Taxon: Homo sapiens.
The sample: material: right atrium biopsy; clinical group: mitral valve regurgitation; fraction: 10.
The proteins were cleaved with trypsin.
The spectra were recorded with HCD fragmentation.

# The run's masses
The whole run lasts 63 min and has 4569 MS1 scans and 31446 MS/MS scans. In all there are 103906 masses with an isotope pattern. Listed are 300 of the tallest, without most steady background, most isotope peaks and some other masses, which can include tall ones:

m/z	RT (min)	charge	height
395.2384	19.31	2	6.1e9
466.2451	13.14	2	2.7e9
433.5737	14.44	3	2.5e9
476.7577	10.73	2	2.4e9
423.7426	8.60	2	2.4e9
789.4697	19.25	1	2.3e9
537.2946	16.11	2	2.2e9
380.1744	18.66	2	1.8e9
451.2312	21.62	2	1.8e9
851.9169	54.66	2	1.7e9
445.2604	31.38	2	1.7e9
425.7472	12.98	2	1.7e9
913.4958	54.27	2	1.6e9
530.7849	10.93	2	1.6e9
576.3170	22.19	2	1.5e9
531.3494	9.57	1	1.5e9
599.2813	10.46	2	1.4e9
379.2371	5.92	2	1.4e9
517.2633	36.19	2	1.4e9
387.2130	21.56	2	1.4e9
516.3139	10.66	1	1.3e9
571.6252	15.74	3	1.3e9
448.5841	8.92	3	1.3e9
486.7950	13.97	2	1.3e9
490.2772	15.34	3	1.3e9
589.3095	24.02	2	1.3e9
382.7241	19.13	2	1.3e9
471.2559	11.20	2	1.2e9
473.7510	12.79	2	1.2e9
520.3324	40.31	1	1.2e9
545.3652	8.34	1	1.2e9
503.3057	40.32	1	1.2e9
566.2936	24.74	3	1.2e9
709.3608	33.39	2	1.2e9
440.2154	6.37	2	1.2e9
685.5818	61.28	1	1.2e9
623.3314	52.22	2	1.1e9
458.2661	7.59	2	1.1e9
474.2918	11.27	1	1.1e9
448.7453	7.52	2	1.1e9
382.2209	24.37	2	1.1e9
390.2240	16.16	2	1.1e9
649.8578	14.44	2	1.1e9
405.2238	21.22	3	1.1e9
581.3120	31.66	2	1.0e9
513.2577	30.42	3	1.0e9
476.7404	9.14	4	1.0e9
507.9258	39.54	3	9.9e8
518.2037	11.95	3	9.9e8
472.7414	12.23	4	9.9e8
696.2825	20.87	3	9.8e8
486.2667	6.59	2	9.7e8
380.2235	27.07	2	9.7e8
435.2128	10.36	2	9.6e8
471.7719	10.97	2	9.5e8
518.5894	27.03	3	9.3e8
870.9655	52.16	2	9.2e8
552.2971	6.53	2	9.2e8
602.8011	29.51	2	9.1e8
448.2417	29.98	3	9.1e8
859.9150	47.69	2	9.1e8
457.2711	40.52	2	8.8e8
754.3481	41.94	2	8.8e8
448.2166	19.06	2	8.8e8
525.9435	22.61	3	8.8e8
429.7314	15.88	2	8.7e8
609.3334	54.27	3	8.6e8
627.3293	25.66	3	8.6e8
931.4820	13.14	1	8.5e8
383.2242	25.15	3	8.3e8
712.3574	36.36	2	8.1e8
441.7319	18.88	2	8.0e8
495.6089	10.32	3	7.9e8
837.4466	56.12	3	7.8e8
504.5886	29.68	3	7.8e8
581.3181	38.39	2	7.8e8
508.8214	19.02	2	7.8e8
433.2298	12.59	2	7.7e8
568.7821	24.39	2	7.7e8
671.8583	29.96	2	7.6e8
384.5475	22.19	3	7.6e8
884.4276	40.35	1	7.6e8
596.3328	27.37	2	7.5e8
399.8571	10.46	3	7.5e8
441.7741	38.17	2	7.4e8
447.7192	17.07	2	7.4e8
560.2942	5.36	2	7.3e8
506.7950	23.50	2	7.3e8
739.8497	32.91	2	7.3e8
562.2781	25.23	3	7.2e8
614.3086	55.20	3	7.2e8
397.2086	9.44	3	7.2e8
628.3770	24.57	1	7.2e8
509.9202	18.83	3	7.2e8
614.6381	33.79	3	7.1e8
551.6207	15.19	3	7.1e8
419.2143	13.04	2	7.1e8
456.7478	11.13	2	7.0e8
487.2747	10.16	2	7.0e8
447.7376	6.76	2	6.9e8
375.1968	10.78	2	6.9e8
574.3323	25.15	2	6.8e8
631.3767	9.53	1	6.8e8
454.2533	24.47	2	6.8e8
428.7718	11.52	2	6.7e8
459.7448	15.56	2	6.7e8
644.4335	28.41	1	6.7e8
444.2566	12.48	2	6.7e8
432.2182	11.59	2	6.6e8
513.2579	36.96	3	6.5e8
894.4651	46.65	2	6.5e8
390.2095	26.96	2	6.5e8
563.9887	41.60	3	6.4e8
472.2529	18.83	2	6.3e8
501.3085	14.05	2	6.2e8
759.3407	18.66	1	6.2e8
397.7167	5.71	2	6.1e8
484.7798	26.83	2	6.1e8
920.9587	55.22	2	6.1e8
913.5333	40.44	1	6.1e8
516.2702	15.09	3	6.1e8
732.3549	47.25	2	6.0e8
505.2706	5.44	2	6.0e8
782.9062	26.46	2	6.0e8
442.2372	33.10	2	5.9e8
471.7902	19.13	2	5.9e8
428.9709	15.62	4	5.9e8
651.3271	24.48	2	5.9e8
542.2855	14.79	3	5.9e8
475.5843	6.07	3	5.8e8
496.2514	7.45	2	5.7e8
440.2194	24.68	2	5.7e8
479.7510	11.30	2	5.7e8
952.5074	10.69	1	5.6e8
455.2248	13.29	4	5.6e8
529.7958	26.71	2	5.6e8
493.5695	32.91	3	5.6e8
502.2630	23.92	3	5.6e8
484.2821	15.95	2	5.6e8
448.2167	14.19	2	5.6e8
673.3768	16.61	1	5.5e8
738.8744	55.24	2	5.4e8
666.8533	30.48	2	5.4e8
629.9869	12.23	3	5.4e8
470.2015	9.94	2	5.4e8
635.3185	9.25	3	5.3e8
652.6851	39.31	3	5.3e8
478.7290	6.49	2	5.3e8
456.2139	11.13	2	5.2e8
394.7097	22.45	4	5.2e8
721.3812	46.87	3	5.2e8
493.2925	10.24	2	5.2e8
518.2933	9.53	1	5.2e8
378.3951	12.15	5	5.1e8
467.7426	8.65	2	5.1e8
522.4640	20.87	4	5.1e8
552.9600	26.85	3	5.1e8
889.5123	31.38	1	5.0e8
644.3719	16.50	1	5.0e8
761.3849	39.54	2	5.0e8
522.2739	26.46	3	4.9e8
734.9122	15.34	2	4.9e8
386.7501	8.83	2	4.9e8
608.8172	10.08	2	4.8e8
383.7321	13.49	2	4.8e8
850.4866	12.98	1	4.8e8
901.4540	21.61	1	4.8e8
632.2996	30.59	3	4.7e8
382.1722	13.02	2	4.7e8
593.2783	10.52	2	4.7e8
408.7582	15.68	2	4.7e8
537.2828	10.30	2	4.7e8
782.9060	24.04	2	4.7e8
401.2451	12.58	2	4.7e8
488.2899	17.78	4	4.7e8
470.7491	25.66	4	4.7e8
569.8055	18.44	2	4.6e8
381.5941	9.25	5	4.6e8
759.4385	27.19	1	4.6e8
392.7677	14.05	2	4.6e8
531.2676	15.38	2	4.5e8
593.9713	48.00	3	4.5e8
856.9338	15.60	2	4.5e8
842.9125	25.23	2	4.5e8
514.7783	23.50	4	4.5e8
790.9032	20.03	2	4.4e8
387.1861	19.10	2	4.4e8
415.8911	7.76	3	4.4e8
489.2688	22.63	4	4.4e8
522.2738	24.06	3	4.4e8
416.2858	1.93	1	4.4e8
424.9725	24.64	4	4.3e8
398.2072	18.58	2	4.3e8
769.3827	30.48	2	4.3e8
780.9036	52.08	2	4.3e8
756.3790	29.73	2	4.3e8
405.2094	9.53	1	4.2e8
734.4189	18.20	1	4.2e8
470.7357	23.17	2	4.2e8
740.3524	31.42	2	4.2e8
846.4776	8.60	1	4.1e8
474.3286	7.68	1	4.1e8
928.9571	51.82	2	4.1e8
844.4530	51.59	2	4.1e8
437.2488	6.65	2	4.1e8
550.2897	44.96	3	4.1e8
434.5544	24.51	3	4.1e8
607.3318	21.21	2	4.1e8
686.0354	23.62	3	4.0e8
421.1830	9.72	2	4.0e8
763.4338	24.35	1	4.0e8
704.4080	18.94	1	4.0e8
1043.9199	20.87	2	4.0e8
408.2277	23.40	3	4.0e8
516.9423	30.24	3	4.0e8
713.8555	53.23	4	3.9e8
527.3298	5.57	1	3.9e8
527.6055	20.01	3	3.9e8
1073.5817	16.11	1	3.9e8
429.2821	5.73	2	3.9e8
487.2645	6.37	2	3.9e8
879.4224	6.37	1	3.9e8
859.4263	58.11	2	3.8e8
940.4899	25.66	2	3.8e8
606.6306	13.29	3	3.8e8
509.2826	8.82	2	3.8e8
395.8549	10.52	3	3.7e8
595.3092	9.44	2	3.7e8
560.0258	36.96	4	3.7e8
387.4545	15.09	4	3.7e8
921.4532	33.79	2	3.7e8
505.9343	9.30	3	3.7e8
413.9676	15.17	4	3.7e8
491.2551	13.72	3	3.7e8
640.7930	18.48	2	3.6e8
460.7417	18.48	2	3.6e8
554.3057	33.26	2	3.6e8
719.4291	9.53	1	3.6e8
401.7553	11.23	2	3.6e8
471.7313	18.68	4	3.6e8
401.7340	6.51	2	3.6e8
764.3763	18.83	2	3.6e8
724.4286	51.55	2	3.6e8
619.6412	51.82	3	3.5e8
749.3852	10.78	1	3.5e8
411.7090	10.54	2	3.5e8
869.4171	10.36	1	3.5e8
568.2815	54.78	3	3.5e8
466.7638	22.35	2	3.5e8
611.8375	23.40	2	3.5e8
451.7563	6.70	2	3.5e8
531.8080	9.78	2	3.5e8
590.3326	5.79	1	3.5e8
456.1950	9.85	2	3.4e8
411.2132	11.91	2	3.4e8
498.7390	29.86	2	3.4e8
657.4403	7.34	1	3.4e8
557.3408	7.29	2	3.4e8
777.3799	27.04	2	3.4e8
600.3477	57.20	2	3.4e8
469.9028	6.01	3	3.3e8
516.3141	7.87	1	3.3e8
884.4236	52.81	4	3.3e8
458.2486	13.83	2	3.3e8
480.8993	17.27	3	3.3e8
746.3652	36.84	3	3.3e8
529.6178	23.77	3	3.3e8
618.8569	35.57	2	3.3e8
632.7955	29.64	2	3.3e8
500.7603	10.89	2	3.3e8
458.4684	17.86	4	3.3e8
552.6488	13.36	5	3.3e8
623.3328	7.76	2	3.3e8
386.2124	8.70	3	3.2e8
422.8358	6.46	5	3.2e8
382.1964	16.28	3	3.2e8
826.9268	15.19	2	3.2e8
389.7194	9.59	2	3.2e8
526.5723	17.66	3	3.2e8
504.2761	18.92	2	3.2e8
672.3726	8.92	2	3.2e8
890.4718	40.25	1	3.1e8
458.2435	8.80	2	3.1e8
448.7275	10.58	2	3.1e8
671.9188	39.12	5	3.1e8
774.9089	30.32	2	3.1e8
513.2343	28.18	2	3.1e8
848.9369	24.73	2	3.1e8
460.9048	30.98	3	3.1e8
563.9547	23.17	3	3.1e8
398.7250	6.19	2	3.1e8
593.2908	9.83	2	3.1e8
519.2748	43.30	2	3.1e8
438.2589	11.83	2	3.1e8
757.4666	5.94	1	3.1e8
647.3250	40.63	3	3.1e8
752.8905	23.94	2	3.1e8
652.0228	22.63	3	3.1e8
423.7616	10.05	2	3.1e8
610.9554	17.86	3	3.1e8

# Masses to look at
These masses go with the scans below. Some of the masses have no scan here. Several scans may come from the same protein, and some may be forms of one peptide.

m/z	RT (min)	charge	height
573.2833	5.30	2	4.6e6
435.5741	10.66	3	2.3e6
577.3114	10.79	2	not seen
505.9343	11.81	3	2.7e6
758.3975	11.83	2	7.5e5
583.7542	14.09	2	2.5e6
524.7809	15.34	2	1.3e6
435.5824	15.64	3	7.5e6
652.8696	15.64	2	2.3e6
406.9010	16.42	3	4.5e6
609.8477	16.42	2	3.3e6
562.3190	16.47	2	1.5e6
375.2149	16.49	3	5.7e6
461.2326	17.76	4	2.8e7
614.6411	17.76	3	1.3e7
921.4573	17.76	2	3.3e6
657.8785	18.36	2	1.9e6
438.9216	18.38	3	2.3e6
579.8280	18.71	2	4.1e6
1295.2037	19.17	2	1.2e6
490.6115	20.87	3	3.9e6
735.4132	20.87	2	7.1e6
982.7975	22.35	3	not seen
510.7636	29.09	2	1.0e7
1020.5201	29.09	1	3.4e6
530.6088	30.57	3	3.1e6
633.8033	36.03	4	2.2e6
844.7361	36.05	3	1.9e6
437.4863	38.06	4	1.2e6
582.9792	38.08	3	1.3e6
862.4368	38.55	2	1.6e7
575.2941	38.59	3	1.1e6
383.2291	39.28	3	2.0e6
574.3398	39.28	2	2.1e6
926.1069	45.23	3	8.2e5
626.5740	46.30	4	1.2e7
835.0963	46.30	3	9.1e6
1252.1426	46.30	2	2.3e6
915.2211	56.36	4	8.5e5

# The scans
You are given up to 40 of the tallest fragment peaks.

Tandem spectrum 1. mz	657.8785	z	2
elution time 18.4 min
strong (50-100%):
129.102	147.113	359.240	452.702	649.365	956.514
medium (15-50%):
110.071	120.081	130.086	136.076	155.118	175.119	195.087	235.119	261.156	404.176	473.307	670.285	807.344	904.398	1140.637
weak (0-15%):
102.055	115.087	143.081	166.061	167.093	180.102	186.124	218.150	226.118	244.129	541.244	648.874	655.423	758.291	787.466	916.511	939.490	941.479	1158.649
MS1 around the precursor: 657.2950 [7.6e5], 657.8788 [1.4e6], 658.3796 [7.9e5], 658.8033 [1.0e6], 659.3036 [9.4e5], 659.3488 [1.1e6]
Assignment: RINKELSDLAR (90%)
Peak annotations: 102.055 -> immonium E, 175.119 -> y1, 359.240 -> y3, 648.874 -> prec-H2O++, 649.365 -> prec-NH3++, 939.490 -> b8-NH3, 956.514 -> b8, 1140.637 -> b10, 1158.649 -> y10

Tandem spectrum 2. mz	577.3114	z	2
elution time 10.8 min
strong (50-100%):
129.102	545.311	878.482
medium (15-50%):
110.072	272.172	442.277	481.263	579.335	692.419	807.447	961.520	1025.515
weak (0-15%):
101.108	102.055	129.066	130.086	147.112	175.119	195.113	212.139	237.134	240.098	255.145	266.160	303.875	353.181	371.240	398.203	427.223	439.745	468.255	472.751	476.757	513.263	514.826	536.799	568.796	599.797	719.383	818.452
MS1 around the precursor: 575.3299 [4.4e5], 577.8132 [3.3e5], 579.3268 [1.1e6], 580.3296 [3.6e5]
Assignment: KM[+15.9949]ADLHAVPR (99%)
Peak annotations: 101.108 -> a1, 110.072 -> immonium H, 175.119 -> y1, 212.139 -> b2-CH4SO, 255.145 -> y2-NH3, 272.172 -> y2, 371.240 -> y3, 398.203 -> b4-CH4SO, 439.745 -> y8++, 442.277 -> y4, 481.263 -> y9-CH4SO++, 513.263 -> y9++, 545.311 -> prec-CH4SO++, 568.796 -> prec-NH3++, 579.335 -> y5, 692.419 -> y6, 719.383 -> b7-CH4SO, 807.447 -> y7, 818.452 -> b8-CH4SO, 878.482 -> y8, 961.520 -> y9-CH4SO, 1025.515 -> y9

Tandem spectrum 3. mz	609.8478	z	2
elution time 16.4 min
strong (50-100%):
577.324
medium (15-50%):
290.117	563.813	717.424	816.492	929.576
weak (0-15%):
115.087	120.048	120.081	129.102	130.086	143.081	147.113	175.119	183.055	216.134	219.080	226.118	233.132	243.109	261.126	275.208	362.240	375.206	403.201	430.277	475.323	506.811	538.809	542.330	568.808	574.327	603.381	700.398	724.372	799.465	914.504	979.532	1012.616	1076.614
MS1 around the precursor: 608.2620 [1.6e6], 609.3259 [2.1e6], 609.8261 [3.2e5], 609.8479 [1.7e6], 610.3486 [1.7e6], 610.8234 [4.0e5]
Assignment: AAM[+15.9949]IVNQLSKK (99%)
Peak annotations: 115.087 -> a2, 129.102 -> y1-H2O, 130.086 -> y1-NH3, 143.081 -> b2, 147.113 -> y1, 216.134 -> internal SK, 219.080 -> internal AM[+15.9949], 226.118 -> b3-CH4SO, 233.132 -> internal M[+15.9949]I-CO, 243.109 -> internal NQ, 261.126 -> internal M[+15.9949]I, 275.208 -> y2, 290.117 -> b3, 362.240 -> y3, 375.206 -> a4, 403.201 -> b4, 475.323 -> y4, 506.811 -> y9-CH4SO++, 538.809 -> y9++, 542.330 -> y10-CH4SO++, 574.327 -> y10++, 603.381 -> y5, 700.398 -> y6-NH3, 717.424 -> y6, 799.465 -> y7-NH3, 816.492 -> y7, 929.576 -> y8, 1012.616 -> y9-CH4SO, 1076.614 -> y9

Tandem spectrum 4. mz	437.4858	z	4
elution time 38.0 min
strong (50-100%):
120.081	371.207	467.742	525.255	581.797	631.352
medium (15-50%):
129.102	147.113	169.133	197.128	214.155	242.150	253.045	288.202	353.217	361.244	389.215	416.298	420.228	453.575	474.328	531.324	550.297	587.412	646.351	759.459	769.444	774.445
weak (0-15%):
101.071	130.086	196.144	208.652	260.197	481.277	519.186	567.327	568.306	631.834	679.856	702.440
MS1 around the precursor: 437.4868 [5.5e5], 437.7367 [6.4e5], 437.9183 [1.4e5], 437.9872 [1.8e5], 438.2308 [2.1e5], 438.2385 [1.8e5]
Assignment: QIFPVLDC[+57.0215]KDDLRK (99%)
Peak annotations: 101.071 -> a1, 120.081 -> immonium F, 129.102 -> y1-H2O, 130.086 -> y1-NH3, 147.113 -> y1, 169.133 -> internal PV-CO, 197.128 -> internal PV, 208.652 -> y3++, 214.155 -> a2, 242.150 -> b2, 371.207 -> b3-H2O, 389.215 -> b3, 416.298 -> y3, 453.575 -> y11+++, 467.742 -> y7++, 519.186 -> internal DC[+57.0215]KD, 525.255 -> y8++, 531.324 -> y4, 567.327 -> b5-H2O, 581.797 -> y9++, 646.351 -> y5, 679.856 -> y11++, 774.445 -> y6

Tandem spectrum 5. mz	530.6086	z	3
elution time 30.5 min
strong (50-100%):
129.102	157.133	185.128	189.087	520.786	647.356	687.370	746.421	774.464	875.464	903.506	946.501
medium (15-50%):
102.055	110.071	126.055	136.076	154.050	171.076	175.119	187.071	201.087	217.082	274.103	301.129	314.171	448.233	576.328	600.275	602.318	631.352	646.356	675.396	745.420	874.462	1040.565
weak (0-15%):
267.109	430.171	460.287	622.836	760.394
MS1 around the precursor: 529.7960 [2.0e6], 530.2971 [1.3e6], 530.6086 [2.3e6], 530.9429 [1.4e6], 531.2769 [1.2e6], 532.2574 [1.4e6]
Assignment: SEGLYHEVVKLC[+57.0215]R (99%)
Peak annotations: 102.055 -> immonium E, 110.071 -> immonium H, 136.076 -> immonium Y, 175.119 -> y1, 187.071 -> internal EG, 189.087 -> a2, 217.082 -> b2, 267.109 -> internal HE, 274.103 -> b3, 301.129 -> internal YH, 430.171 -> internal YHE, 448.233 -> y3, 520.786 -> y8++, 576.328 -> y4, 602.318 -> y9++, 675.396 -> y5, 687.370 -> y11++, 774.464 -> y6, 903.506 -> y7, 1040.565 -> y8
Likely also present: IAEVDASVVR, charge 2, m/z 529.80; its peaks: 185.128 -> b2, 314.171 -> b3, 460.287 -> y4, 745.420 -> y7, 874.462 -> y8

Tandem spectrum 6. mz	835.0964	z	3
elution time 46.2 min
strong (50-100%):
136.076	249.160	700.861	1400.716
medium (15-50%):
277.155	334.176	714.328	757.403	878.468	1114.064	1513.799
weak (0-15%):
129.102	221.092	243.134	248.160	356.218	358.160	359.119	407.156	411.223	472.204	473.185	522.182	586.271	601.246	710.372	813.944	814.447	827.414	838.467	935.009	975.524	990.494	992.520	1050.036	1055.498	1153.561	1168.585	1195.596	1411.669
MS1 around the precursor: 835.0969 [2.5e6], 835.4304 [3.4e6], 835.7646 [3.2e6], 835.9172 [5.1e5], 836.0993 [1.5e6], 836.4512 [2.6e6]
Assignment: IYGADDIELLPEAQHKAEVYTK (99%)
Peak annotations: 129.102 -> y1-H2O, 136.076 -> immonium Y, 221.092 -> internal YG, 243.134 -> internal IE, 248.160 -> y2, 249.160 -> a2, 277.155 -> b2, 334.176 -> b3, 356.218 -> internal IEL, 358.160 -> internal DIE, 359.119 -> internal GADD, 407.156 -> internal YGAD, 411.223 -> y3, 473.185 -> internal DDIE, 700.861 -> y12++, 710.372 -> y6, 757.403 -> y13++, 813.944 -> y14++, 814.447 -> y14++ isotope, 838.467 -> y7, 878.468 -> y15++, 935.009 -> y16++, 975.524 -> y8, 992.520 -> y17++, 1050.036 -> y18++, 1114.064 -> y20++, 1195.596 -> y21++, 1513.799 -> y13

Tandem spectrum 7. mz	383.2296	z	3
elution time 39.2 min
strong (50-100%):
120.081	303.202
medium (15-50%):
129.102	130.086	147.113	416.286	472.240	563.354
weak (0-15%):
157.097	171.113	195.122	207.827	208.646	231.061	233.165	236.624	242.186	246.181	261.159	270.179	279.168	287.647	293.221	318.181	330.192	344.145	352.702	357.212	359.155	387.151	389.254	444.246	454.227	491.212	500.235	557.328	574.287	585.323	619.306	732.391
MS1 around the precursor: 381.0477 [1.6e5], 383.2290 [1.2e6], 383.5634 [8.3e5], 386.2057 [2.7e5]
Assignment: LKDDLFLGVK (99%)
Peak annotations: 120.081 -> immonium F, 129.102 -> y1-H2O, 130.086 -> y1-NH3, 147.113 -> y1, 157.097 -> internal GV, 171.113 -> internal LG, 208.646 -> y4++, 231.061 -> internal DD, 233.165 -> internal LF-CO, 236.624 -> b4++, 242.186 -> b2, 246.181 -> y2, 261.159 -> internal LF, 270.179 -> internal LGV, 303.202 -> y3, 318.181 -> internal FLG, 344.145 -> internal DDL, 357.212 -> b3, 359.155 -> internal KDD, 416.286 -> y4, 444.246 -> a4, 454.227 -> b4-H2O, 472.240 -> b4, 491.212 -> internal DDLF, 557.328 -> a5, 563.354 -> y5, 585.323 -> b5, 732.391 -> b6

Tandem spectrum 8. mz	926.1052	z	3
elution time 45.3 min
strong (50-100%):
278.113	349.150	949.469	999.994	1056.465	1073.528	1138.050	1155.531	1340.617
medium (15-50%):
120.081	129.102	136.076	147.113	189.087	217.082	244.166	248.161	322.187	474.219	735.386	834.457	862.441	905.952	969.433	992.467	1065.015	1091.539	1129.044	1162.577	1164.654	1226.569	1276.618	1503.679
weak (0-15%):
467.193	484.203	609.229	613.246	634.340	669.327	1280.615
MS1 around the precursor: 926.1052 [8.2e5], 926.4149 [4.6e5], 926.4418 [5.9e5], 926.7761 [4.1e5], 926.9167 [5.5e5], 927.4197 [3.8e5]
Assignment: SEN[+0.9840]GLEFTSSGSANTETTKVTGSLETK (95%)
Peak annotations: 120.081 -> immonium F, 129.102 -> y1-H2O, 147.113 -> y1, 189.087 -> a2, 217.082 -> b2, 248.161 -> y2, 484.203 -> b5-H2O, 613.246 -> b6-H2O, 634.340 -> y6, 735.386 -> y7, 834.457 -> y8, 862.441 -> y17++, 905.952 -> y18++, 949.469 -> y19++, 999.994 -> y20++, 1065.015 -> y21-NH3++, 1073.528 -> y21++, 1129.044 -> y22-H2O++, 1138.050 -> y22++, 1164.654 -> y11, 1280.615 -> y25++

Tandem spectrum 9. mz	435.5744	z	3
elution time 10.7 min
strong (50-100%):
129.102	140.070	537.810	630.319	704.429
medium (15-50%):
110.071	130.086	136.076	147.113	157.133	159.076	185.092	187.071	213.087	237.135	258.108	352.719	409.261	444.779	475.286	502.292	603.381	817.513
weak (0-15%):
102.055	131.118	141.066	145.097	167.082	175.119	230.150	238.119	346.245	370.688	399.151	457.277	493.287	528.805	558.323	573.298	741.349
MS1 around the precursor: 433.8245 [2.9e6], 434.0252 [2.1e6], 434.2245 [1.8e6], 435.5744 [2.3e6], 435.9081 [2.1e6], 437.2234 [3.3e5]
Assignment: ETADAITKEAKK (99%)
Peak annotations: 102.055 -> a1, 129.102 -> y1-H2O, 130.086 -> y1-NH3, 147.113 -> y1, 159.076 -> internal AD-CO, 187.071 -> internal AD, 213.087 -> b2-H2O, 230.150 -> internal TK, 258.108 -> internal ADA, 346.245 -> y3, 352.719 -> y6++, 399.151 -> b4-H2O, 409.261 -> y7++, 444.779 -> y8++, 457.277 -> y4-H2O, 475.286 -> y4, 493.287 -> y9-H2O++, 502.292 -> y9++, 528.805 -> y10-H2O++, 537.810 -> y10++, 603.381 -> y5, 704.429 -> y6, 817.513 -> y7

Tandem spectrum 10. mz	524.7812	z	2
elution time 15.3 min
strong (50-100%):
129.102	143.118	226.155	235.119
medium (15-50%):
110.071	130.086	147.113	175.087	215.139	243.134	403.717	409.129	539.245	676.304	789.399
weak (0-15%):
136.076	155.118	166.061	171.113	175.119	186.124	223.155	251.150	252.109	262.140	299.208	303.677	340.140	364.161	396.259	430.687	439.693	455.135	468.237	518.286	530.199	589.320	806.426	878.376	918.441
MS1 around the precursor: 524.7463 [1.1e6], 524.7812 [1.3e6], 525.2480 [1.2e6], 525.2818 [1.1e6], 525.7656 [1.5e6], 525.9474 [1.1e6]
Assignment: LEAEAGRFR (99%)
Peak annotations: 175.119 -> y1, 215.139 -> a2, 243.134 -> b2, 303.677 -> y5++, 403.717 -> y7++, 468.237 -> y8++, 518.286 -> y4-NH3, 589.320 -> y5-NH3, 789.399 -> y7-NH3, 806.426 -> y7, 918.441 -> y8-NH3

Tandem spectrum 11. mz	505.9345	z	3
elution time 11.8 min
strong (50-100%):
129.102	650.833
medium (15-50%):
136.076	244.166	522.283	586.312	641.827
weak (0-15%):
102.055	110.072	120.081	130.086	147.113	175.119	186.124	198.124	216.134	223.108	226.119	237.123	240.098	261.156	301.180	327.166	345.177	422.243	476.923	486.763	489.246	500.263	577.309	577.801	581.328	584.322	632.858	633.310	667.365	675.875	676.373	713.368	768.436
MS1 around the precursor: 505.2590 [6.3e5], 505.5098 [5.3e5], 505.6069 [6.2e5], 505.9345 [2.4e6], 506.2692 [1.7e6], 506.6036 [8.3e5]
Assignment: SKEQAELEAARQR (99%)
Peak annotations: 102.055 -> immonium E, 175.119 -> y1, 198.124 -> b2-H2O, 216.134 -> b2, 237.123 -> b4++, 301.180 -> y5++, 327.166 -> b3-H2O, 345.177 -> b3, 422.243 -> y7++, 476.923 -> y12+++, 486.763 -> y8++, 500.263 -> prec-NH3+++, 522.283 -> y9++, 577.309 -> y10-H2O++, 577.801 -> y10-NH3++, 584.322 -> y5-NH3, 586.312 -> y10++, 641.827 -> y11-H2O++, 650.833 -> y11++, 713.368 -> y6-NH3

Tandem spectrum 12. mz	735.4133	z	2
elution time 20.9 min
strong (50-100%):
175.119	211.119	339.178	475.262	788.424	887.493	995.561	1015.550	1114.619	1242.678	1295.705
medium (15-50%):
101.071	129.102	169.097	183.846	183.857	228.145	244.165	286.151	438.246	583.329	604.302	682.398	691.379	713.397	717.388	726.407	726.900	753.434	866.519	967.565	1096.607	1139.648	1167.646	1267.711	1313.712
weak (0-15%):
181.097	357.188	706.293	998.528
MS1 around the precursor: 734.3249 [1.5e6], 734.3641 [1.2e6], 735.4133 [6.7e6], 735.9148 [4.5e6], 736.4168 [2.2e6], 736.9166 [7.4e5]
Assignment: ARQVQVALETAQR (99%)
Peak annotations: 101.071 -> immonium Q, 175.119 -> y1, 211.119 -> b2-NH3, 228.145 -> b2, 286.151 -> y2-NH3, 339.178 -> b3-NH3, 357.188 -> y3-NH3, 438.246 -> b4-NH3, 475.262 -> y4, 583.329 -> b5, 604.302 -> y5, 682.398 -> b6, 691.379 -> y12-NH3++, 717.388 -> y6, 726.407 -> prec-H2O++, 726.900 -> prec-NH3++, 753.434 -> b7, 788.424 -> y7, 866.519 -> b8, 887.493 -> y8, 967.565 -> a9, 995.561 -> b9, 998.528 -> y9-NH3, 1015.550 -> y9, 1096.607 -> b10, 1114.619 -> y10, 1139.648 -> a11, 1167.646 -> b11, 1242.678 -> y11, 1267.711 -> a12, 1295.705 -> b12

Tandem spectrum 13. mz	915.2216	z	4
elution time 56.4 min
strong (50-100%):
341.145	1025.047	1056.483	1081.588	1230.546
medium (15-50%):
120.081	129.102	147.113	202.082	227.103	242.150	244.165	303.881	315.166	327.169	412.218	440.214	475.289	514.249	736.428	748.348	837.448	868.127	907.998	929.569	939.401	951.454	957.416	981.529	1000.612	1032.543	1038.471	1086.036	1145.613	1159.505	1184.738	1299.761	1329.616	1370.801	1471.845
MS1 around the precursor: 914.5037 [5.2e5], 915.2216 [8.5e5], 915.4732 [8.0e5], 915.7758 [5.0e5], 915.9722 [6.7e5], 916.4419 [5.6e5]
Assignment: KEPVGDDESVPENVLSFDDLTADALANLKVSQIK as its M+1 isotope (90%)
Peak annotations: 120.081 -> immonium F, 129.102 -> y1-H2O, 147.113 -> y1, 227.103 -> internal EP, 242.150 -> internal QI, 315.166 -> internal VSQ, 341.145 -> internal PEN, 440.214 -> internal VPEN, 475.289 -> y4, 736.428 -> y14++, 748.348 -> b14++, 907.998 -> y17++, 929.569 -> y8, 939.401 -> b9-H2O, 957.416 -> b9, 981.529 -> y18++, 1000.612 -> y9, 1025.047 -> y19++, 1038.471 -> b10-H2O, 1056.483 -> b10, 1081.588 -> y20++, 1184.738 -> y11, 1299.761 -> y12, 1370.801 -> y13, 1471.845 -> y14

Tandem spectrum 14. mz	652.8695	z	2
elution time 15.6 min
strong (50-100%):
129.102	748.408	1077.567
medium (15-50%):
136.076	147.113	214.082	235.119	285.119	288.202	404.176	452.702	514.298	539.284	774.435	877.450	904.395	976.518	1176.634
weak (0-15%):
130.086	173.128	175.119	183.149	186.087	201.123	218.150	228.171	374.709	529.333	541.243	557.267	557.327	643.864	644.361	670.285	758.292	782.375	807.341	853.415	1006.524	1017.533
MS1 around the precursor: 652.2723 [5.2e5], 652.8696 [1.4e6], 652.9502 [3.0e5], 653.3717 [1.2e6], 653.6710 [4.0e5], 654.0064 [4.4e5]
Assignment: KVTVEPHPELR (99%)
Peak annotations: 173.128 -> internal VT-CO, 175.119 -> y1, 201.123 -> internal VT, 228.171 -> b2, 235.119 -> internal PH, 288.202 -> y2, 374.709 -> y6++, 514.298 -> y4, 529.333 -> a5, 539.284 -> y9++, 557.327 -> b5, 643.864 -> prec-H2O++, 644.361 -> prec-NH3++, 748.408 -> y6, 877.450 -> y7, 976.518 -> y8, 1017.533 -> b9, 1077.567 -> y9, 1176.634 -> y10

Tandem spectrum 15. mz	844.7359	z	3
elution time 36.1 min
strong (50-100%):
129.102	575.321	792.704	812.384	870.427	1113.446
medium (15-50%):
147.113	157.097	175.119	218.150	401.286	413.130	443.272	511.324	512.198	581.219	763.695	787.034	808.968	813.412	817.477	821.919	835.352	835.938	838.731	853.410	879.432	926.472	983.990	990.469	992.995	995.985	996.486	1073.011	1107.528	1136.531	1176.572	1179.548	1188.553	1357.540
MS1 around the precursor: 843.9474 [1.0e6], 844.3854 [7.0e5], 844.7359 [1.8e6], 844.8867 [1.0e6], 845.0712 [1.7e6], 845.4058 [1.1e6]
Assignment: unknown

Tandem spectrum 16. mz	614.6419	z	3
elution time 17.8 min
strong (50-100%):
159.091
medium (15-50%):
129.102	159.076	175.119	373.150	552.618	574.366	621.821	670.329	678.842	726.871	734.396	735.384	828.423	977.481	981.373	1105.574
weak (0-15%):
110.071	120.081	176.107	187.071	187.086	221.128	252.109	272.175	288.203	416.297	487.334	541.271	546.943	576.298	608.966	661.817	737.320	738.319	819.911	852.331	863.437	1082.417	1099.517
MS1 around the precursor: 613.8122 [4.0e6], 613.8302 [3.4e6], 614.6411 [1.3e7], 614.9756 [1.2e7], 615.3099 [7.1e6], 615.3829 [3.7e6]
Assignment: DAWLNHKNEC[+57.0215]SAIKR (99%)
Peak annotations: 110.071 -> immonium H, 159.076 -> a2, 159.091 -> immonium W, 175.119 -> y1, 187.071 -> b2, 252.109 -> internal NH, 373.150 -> b3, 416.297 -> y3, 487.334 -> y4, 552.618 -> y13+++, 574.366 -> y5, 576.298 -> y14+++, 608.966 -> prec-NH3+++, 621.821 -> y10++, 670.329 -> y11-NH3++, 678.842 -> y11++, 726.871 -> y12-NH3++, 734.396 -> y6, 735.384 -> y12++, 819.911 -> y13-NH3++, 828.423 -> y13++, 863.437 -> y7, 977.481 -> y8, 1105.574 -> y9

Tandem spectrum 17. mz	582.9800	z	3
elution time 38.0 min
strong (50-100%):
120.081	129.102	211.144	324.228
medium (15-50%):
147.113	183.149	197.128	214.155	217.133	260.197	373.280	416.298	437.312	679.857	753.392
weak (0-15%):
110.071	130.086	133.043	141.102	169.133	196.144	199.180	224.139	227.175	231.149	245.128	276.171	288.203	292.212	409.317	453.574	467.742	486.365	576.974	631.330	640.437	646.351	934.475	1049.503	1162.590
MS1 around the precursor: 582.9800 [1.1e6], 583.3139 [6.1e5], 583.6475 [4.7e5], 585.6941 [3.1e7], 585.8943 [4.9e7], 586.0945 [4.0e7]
Same neutral mass as scan 4, in a different charge state and at about the same time. Recurring here: that scan's y1, y3, y5, y7++, y11++ and y11+++.
Assignment: QIFPVLDC[+57.0215]KDDLRK (99%)
Peak annotations: 120.081 -> immonium F, 129.102 -> y1-H2O, 130.086 -> y1-NH3, 133.043 -> immonium C(cam), 147.113 -> y1, 214.155 -> a2, 224.139 -> b2-H2O, 416.298 -> y3, 453.574 -> y11+++, 467.742 -> y7++, 576.974 -> prec-H2O+++, 631.330 -> y10++, 646.351 -> y5, 679.857 -> y11++, 753.392 -> y12++, 934.475 -> y7, 1049.503 -> y8, 1162.590 -> y9

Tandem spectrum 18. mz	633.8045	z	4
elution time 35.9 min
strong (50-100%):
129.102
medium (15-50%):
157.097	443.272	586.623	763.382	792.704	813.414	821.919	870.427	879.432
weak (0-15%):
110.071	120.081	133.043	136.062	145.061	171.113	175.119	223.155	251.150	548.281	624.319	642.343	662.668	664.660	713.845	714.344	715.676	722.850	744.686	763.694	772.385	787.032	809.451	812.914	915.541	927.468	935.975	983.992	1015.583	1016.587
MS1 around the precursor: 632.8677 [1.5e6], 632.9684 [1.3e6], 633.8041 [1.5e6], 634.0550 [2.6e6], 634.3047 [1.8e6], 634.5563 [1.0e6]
Assignment: unidentified

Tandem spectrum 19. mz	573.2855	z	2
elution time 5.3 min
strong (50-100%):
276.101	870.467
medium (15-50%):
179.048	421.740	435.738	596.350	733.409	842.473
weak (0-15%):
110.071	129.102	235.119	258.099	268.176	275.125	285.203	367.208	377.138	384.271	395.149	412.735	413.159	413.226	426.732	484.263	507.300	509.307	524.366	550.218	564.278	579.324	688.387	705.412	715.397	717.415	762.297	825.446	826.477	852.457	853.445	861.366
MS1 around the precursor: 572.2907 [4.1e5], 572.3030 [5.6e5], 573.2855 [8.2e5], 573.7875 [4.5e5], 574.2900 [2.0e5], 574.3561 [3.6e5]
Assignment: KRVPDHHPC[+57.0215] (99%)
Peak annotations: 110.071 -> immonium H, 179.048 -> y1, 235.119 -> internal HP, 268.176 -> b2-NH3, 275.125 -> internal HH, 276.101 -> y2, 285.203 -> b2, 367.208 -> b6++, 384.271 -> b3, 395.149 -> y3-H2O, 413.159 -> y3, 426.732 -> b7-H2O++, 435.738 -> b7++, 484.263 -> b8++, 550.218 -> y4, 564.278 -> prec-H2O++, 579.324 -> b5-NH3, 596.350 -> b5, 705.412 -> a6, 715.397 -> b6-H2O, 733.409 -> b6, 762.297 -> y6, 842.473 -> a7, 852.457 -> b7-H2O, 853.445 -> b7-NH3, 861.366 -> y7, 870.467 -> b7

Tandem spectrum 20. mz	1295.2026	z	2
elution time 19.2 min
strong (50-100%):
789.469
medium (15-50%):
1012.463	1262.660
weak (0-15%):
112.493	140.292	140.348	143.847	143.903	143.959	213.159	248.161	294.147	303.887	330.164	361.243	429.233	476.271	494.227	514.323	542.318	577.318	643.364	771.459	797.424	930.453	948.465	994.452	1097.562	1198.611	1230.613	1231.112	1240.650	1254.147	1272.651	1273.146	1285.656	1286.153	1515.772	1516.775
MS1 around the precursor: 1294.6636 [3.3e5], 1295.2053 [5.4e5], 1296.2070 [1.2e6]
Assignment: unknown

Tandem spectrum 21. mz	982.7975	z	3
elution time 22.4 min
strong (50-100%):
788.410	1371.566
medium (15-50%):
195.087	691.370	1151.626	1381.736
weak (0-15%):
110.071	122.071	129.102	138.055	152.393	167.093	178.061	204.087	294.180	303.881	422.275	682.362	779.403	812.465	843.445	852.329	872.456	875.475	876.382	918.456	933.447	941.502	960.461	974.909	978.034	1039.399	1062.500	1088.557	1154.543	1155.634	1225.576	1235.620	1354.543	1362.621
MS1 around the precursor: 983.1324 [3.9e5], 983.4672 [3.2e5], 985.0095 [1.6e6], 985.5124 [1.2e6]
Assignment: unassigned

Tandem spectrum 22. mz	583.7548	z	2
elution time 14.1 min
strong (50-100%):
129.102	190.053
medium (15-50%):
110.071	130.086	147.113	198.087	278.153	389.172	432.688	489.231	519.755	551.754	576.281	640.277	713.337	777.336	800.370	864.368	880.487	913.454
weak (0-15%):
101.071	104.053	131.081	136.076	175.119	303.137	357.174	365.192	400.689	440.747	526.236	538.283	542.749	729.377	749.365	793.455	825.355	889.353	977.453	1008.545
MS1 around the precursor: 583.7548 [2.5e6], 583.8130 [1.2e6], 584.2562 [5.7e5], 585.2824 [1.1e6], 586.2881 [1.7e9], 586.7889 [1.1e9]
Assignment: [+42.0106]-M[+15.9949]LSHNTM[+15.9949]MK (98%)
Peak annotations: 104.053 -> immonium M, 110.071 -> immonium H, 129.102 -> y1-H2O, 130.086 -> y1-NH3, 147.113 -> y1, 190.053 -> b1, 278.153 -> y2, 303.137 -> b2, 357.174 -> y6-CH4SO++, 389.172 -> y6++, 400.689 -> y7-CH4SO++, 432.688 -> y7++, 489.231 -> y8++, 526.236 -> y4, 551.754 -> prec-CH4SO++, 576.281 -> y5-CH4SO, 640.277 -> y5, 713.337 -> y6-CH4SO, 777.336 -> y6, 800.370 -> y7-CH4SO, 825.355 -> b7-CH4SO, 864.368 -> y7, 889.353 -> b7, 913.454 -> y8-CH4SO, 977.453 -> y8

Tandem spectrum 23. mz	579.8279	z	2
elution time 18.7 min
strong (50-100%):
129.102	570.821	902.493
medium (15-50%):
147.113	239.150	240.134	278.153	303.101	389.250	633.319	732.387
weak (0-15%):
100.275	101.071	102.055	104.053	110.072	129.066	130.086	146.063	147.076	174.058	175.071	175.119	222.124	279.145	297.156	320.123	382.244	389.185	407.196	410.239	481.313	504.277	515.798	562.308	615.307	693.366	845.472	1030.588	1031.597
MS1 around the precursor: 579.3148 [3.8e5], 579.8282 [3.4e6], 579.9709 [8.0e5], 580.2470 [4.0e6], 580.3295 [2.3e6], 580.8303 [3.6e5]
Assignment: QKGLVEDTLR (99%)
Peak annotations: 101.071 -> a1, 102.055 -> immonium E, 175.119 -> y1, 239.150 -> b2-H2O, 240.134 -> b2-NH3, 297.156 -> b3-NH3, 389.250 -> y3, 410.239 -> b4-NH3, 504.277 -> y4, 515.798 -> y9++, 570.821 -> prec-H2O++, 615.307 -> y5-H2O, 633.319 -> y5, 732.387 -> y6, 845.472 -> y7, 902.493 -> y8, 1030.588 -> y9

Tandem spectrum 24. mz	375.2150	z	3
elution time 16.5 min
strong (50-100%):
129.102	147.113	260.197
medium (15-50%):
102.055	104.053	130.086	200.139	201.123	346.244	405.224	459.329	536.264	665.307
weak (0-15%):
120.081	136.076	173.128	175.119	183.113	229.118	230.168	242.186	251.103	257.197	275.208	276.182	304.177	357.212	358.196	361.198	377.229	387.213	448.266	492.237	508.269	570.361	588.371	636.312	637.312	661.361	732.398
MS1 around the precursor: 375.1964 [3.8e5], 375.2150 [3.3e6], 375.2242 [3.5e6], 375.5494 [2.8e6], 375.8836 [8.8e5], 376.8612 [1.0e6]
Assignment: RFTMELAKK (99%)
Peak annotations: 102.055 -> immonium E, 104.053 -> immonium M, 120.081 -> immonium F, 129.102 -> y1-H2O, 130.086 -> y1-NH3, 147.113 -> y1, 200.139 -> internal AK, 230.168 -> y4++, 257.197 -> y2-H2O, 275.208 -> y2, 276.182 -> a2, 304.177 -> b2, 346.244 -> y3, 377.229 -> a3, 387.213 -> b3-H2O, 405.224 -> b3, 459.329 -> y4, 508.269 -> a4, 536.264 -> b4, 570.361 -> y5-H2O, 588.371 -> y5, 637.312 -> a5, 665.307 -> b5

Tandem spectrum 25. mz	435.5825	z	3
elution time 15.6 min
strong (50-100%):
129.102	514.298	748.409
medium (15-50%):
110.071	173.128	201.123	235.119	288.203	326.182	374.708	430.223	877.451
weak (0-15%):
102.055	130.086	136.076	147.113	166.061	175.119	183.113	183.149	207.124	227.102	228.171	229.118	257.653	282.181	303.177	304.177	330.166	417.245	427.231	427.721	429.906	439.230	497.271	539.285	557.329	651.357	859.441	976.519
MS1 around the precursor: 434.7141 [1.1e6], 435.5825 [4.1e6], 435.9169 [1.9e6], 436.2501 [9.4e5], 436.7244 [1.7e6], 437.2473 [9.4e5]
Same neutral mass as scan 14, in a different charge state and at about the same time. The peaks in common include scan 14's y1, y2, y4, y6, y6++, y7, y8 and y9++.
Assignment: KVTVEPHPELR (99%)
Peak annotations: 102.055 -> immonium E, 110.071 -> immonium H, 173.128 -> internal VT-CO, 175.119 -> y1, 183.113 -> internal VT-H2O, 201.123 -> internal VT, 207.124 -> internal PH-CO, 227.102 -> internal EP, 228.171 -> b2, 229.118 -> internal VE, 235.119 -> internal PH, 257.653 -> y4++, 288.203 -> y2, 326.182 -> y5++, 330.166 -> internal TVE, 374.708 -> y6++, 417.245 -> y3, 429.906 -> prec-NH3+++, 430.223 -> y7-H2O++, 439.230 -> y7++, 497.271 -> y4-NH3, 514.298 -> y4, 539.285 -> y9++, 557.329 -> b5, 651.357 -> y5, 748.409 -> y6, 859.441 -> y7-H2O, 877.451 -> y7, 976.519 -> y8

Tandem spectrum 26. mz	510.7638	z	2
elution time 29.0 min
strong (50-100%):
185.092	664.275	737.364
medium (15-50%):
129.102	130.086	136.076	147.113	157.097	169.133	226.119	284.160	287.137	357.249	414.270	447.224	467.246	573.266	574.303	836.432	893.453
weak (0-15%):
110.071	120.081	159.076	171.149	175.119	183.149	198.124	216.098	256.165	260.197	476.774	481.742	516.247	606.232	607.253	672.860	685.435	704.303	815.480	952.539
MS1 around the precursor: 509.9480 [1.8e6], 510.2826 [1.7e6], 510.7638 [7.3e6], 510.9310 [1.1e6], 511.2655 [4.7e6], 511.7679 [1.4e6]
Assignment: VSLM[+15.9949]C[+57.0215]PLGK (95%)
Peak annotations: 129.102 -> y1-H2O, 130.086 -> y1-NH3, 147.113 -> y1, 414.270 -> y4, 447.224 -> b4, 574.303 -> y5, 607.253 -> b5, 704.303 -> b6

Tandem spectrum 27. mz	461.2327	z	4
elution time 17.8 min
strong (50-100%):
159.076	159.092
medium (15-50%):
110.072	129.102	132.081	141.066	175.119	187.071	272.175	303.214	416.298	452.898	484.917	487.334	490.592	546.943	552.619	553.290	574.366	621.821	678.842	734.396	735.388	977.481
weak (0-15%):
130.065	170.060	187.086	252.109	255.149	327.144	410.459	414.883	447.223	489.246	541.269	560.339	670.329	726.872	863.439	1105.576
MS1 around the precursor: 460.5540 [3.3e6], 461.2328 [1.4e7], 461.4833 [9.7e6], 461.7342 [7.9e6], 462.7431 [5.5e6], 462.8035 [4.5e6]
Same neutral mass as scan 16, in a different charge state and at about the same time. Recurring here: scan 16's y6, y7, y8, y9, y10++, y11++, y12++ and y13+++.
Assignment: DAWLNHKNEC[+57.0215]SAIKR (99%)
Peak annotations: 110.072 -> immonium H, 159.076 -> a2, 159.092 -> immonium W, 175.119 -> y1, 187.071 -> b2, 252.109 -> internal NH, 303.214 -> y2, 414.883 -> y10+++, 416.298 -> y3, 452.898 -> y11+++, 487.334 -> y4, 489.246 -> y8++, 490.592 -> y12+++, 552.619 -> y13+++, 553.290 -> y9++, 574.366 -> y5, 621.821 -> y10++, 670.329 -> y11-NH3++, 678.842 -> y11++, 726.872 -> y12-NH3++, 734.396 -> y6, 735.388 -> y12++, 863.439 -> y7, 977.481 -> y8, 1105.576 -> y9

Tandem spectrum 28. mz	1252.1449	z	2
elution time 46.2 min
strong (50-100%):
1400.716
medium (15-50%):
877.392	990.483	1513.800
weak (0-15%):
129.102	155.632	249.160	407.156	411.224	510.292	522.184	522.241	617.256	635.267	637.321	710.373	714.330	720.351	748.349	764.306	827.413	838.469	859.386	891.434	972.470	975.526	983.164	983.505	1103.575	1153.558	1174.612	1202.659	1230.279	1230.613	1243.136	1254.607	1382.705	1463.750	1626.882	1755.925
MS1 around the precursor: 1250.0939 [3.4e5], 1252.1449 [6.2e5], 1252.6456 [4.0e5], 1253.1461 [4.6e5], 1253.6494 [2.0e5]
Same neutral mass as scan 6, at another charge and at about the same time. Shared peaks include that scan's y3, y6, y7, y8 and y13.
Assignment: IYGADDIELLPEAQHKAEVYTK (99%)
Peak annotations: 129.102 -> y1-H2O, 249.160 -> a2, 407.156 -> internal YGAD, 411.224 -> y3, 510.292 -> y4, 617.256 -> b6-H2O, 635.267 -> b6, 710.373 -> y6, 720.351 -> a7, 748.349 -> b7, 838.469 -> y7, 859.386 -> b8-H2O, 877.392 -> b8, 972.470 -> b9-H2O, 975.526 -> y8, 990.483 -> b9, 1174.612 -> y10, 1243.136 -> prec-H2O++, 1513.800 -> y13, 1626.882 -> y14, 1755.925 -> y15

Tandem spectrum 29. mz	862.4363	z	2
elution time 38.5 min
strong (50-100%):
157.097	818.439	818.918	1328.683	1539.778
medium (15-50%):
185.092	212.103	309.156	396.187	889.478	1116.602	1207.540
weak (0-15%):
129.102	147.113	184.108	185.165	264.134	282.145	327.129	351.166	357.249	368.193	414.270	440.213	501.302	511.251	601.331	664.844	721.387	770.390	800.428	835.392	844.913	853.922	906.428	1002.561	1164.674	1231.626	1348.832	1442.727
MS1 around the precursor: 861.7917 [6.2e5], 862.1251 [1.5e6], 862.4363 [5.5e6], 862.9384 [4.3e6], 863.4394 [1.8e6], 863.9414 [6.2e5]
Assignment: SPPNPDNIAPGYSGPLK (99%)
Peak annotations: 129.102 -> y1-H2O, 147.113 -> y1, 157.097 -> a2, 184.108 -> internal PN-CO, 185.092 -> b2, 212.103 -> internal PN, 264.134 -> b3-H2O, 282.145 -> b3, 309.156 -> internal PPN, 327.129 -> internal NPD, 357.249 -> y3, 368.193 -> a4, 396.187 -> b4, 414.270 -> y4, 440.213 -> internal PDNI, 501.302 -> y5, 511.251 -> internal PDNIA, 664.844 -> y13++, 721.387 -> y7, 770.390 -> y15++, 800.428 -> y8-H2O, 818.439 -> y8, 818.918 -> y16++, 835.392 -> b8, 853.922 -> prec-NH3++, 889.478 -> y9, 906.428 -> b9, 1002.561 -> y10, 1116.602 -> y11, 1231.626 -> y12, 1328.683 -> y13, 1442.727 -> y14, 1539.778 -> y15

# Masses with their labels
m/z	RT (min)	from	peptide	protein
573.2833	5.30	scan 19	KRVPDHHPC[+57.0215]	CCT2
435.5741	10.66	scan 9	ETADAITKEAKK	REEP5
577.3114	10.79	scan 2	KM[+15.9949]ADLHAVPR	DPYSL3
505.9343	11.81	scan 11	SKEQAELEAARQR	PLEC
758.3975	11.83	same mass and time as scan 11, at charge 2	SKEQAELEAARQR	PLEC
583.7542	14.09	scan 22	[+42.0106]-M[+15.9949]LSHNTM[+15.9949]MK	MYOZ2
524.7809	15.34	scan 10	LEAEAGRFR	PLEC
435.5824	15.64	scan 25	KVTVEPHPELR	IBA57
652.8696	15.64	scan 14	KVTVEPHPELR	IBA57
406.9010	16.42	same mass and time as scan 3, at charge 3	AAM[+15.9949]IVNQLSKK	JUP
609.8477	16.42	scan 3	AAM[+15.9949]IVNQLSKK	JUP
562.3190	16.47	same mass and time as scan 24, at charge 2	RFTMELAKK	GLUD1 (or a close relative)
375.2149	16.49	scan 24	RFTMELAKK	GLUD1 (or a close relative)
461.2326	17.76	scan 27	DAWLNHKNEC[+57.0215]SAIKR	SMYD1
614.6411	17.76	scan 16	DAWLNHKNEC[+57.0215]SAIKR	SMYD1
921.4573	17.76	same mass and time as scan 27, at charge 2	DAWLNHKNEC[+57.0215]SAIKR	SMYD1
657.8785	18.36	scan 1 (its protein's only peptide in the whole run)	RINKELSDLAR	UBE2D3 (rests on one peptide)
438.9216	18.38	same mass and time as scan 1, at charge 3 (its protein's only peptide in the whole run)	RINKELSDLAR	UBE2D3 (rests on one peptide)
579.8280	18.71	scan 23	QKGLVEDTLR	PLEC
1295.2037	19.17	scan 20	unassigned	-
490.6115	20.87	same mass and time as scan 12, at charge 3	ARQVQVALETAQR	PLEC
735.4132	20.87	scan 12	ARQVQVALETAQR	PLEC
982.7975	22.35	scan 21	unassigned	-
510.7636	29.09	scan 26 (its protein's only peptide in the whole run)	VSLM[+15.9949]C[+57.0215]PLGK	PIAS2 (or a close relative) (rests on one peptide)
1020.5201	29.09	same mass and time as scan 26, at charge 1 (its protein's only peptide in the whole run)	VSLM[+15.9949]C[+57.0215]PLGK	PIAS2 (or a close relative) (rests on one peptide)
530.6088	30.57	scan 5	SEGLYHEVVKLC[+57.0215]R	SMYD1
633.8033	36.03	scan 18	unassigned	-
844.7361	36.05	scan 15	unassigned	-
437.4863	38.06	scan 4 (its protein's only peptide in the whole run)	QIFPVLDC[+57.0215]KDDLRK	SUPV3L1 (rests on one peptide)
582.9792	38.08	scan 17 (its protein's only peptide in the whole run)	QIFPVLDC[+57.0215]KDDLRK	SUPV3L1 (rests on one peptide)
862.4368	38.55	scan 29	SPPNPDNIAPGYSGPLK	MYOZ2
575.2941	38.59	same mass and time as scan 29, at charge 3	SPPNPDNIAPGYSGPLK	MYOZ2
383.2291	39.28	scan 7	LKDDLFLGVK	SMYD1
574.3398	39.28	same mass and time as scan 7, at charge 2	LKDDLFLGVK	SMYD1
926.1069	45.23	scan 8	SEN[+0.9840]GLEFTSSGSANTETTKVTGSLETK	VDAC1
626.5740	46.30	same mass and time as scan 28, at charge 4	IYGADDIELLPEAQHKAEVYTK	MTHFD1
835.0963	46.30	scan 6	IYGADDIELLPEAQHKAEVYTK	MTHFD1
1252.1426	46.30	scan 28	IYGADDIELLPEAQHKAEVYTK	MTHFD1
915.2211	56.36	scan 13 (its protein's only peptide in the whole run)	KEPVGDDESVPENVLSFDDLTADALANLKVSQIK as its M+1 isotope	SARS1 (rests on one peptide)

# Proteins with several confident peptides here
- Scans 5, 7, 16 and 27: 3 peptides of Histone-lysine N-methyltransferase SMYD1 (SMYD1, Q8NB12). These scans cover residues 81-95, 283-292 and 321-333 of its 490 residues.
- Scans 10, 11, 12 and 23: 4 peptides of Plectin (PLEC, Q15149). These scans cover residues 1697-1709, 1926-1934, 2046-2055 and 2098-2110 of its 4684 residues.
- Scans 22 and 29: 2 peptides of Myozenin-2 (MYOZ2, Q9NPC6). These scans cover residues 1-9 and 116-132 of its 264 residues.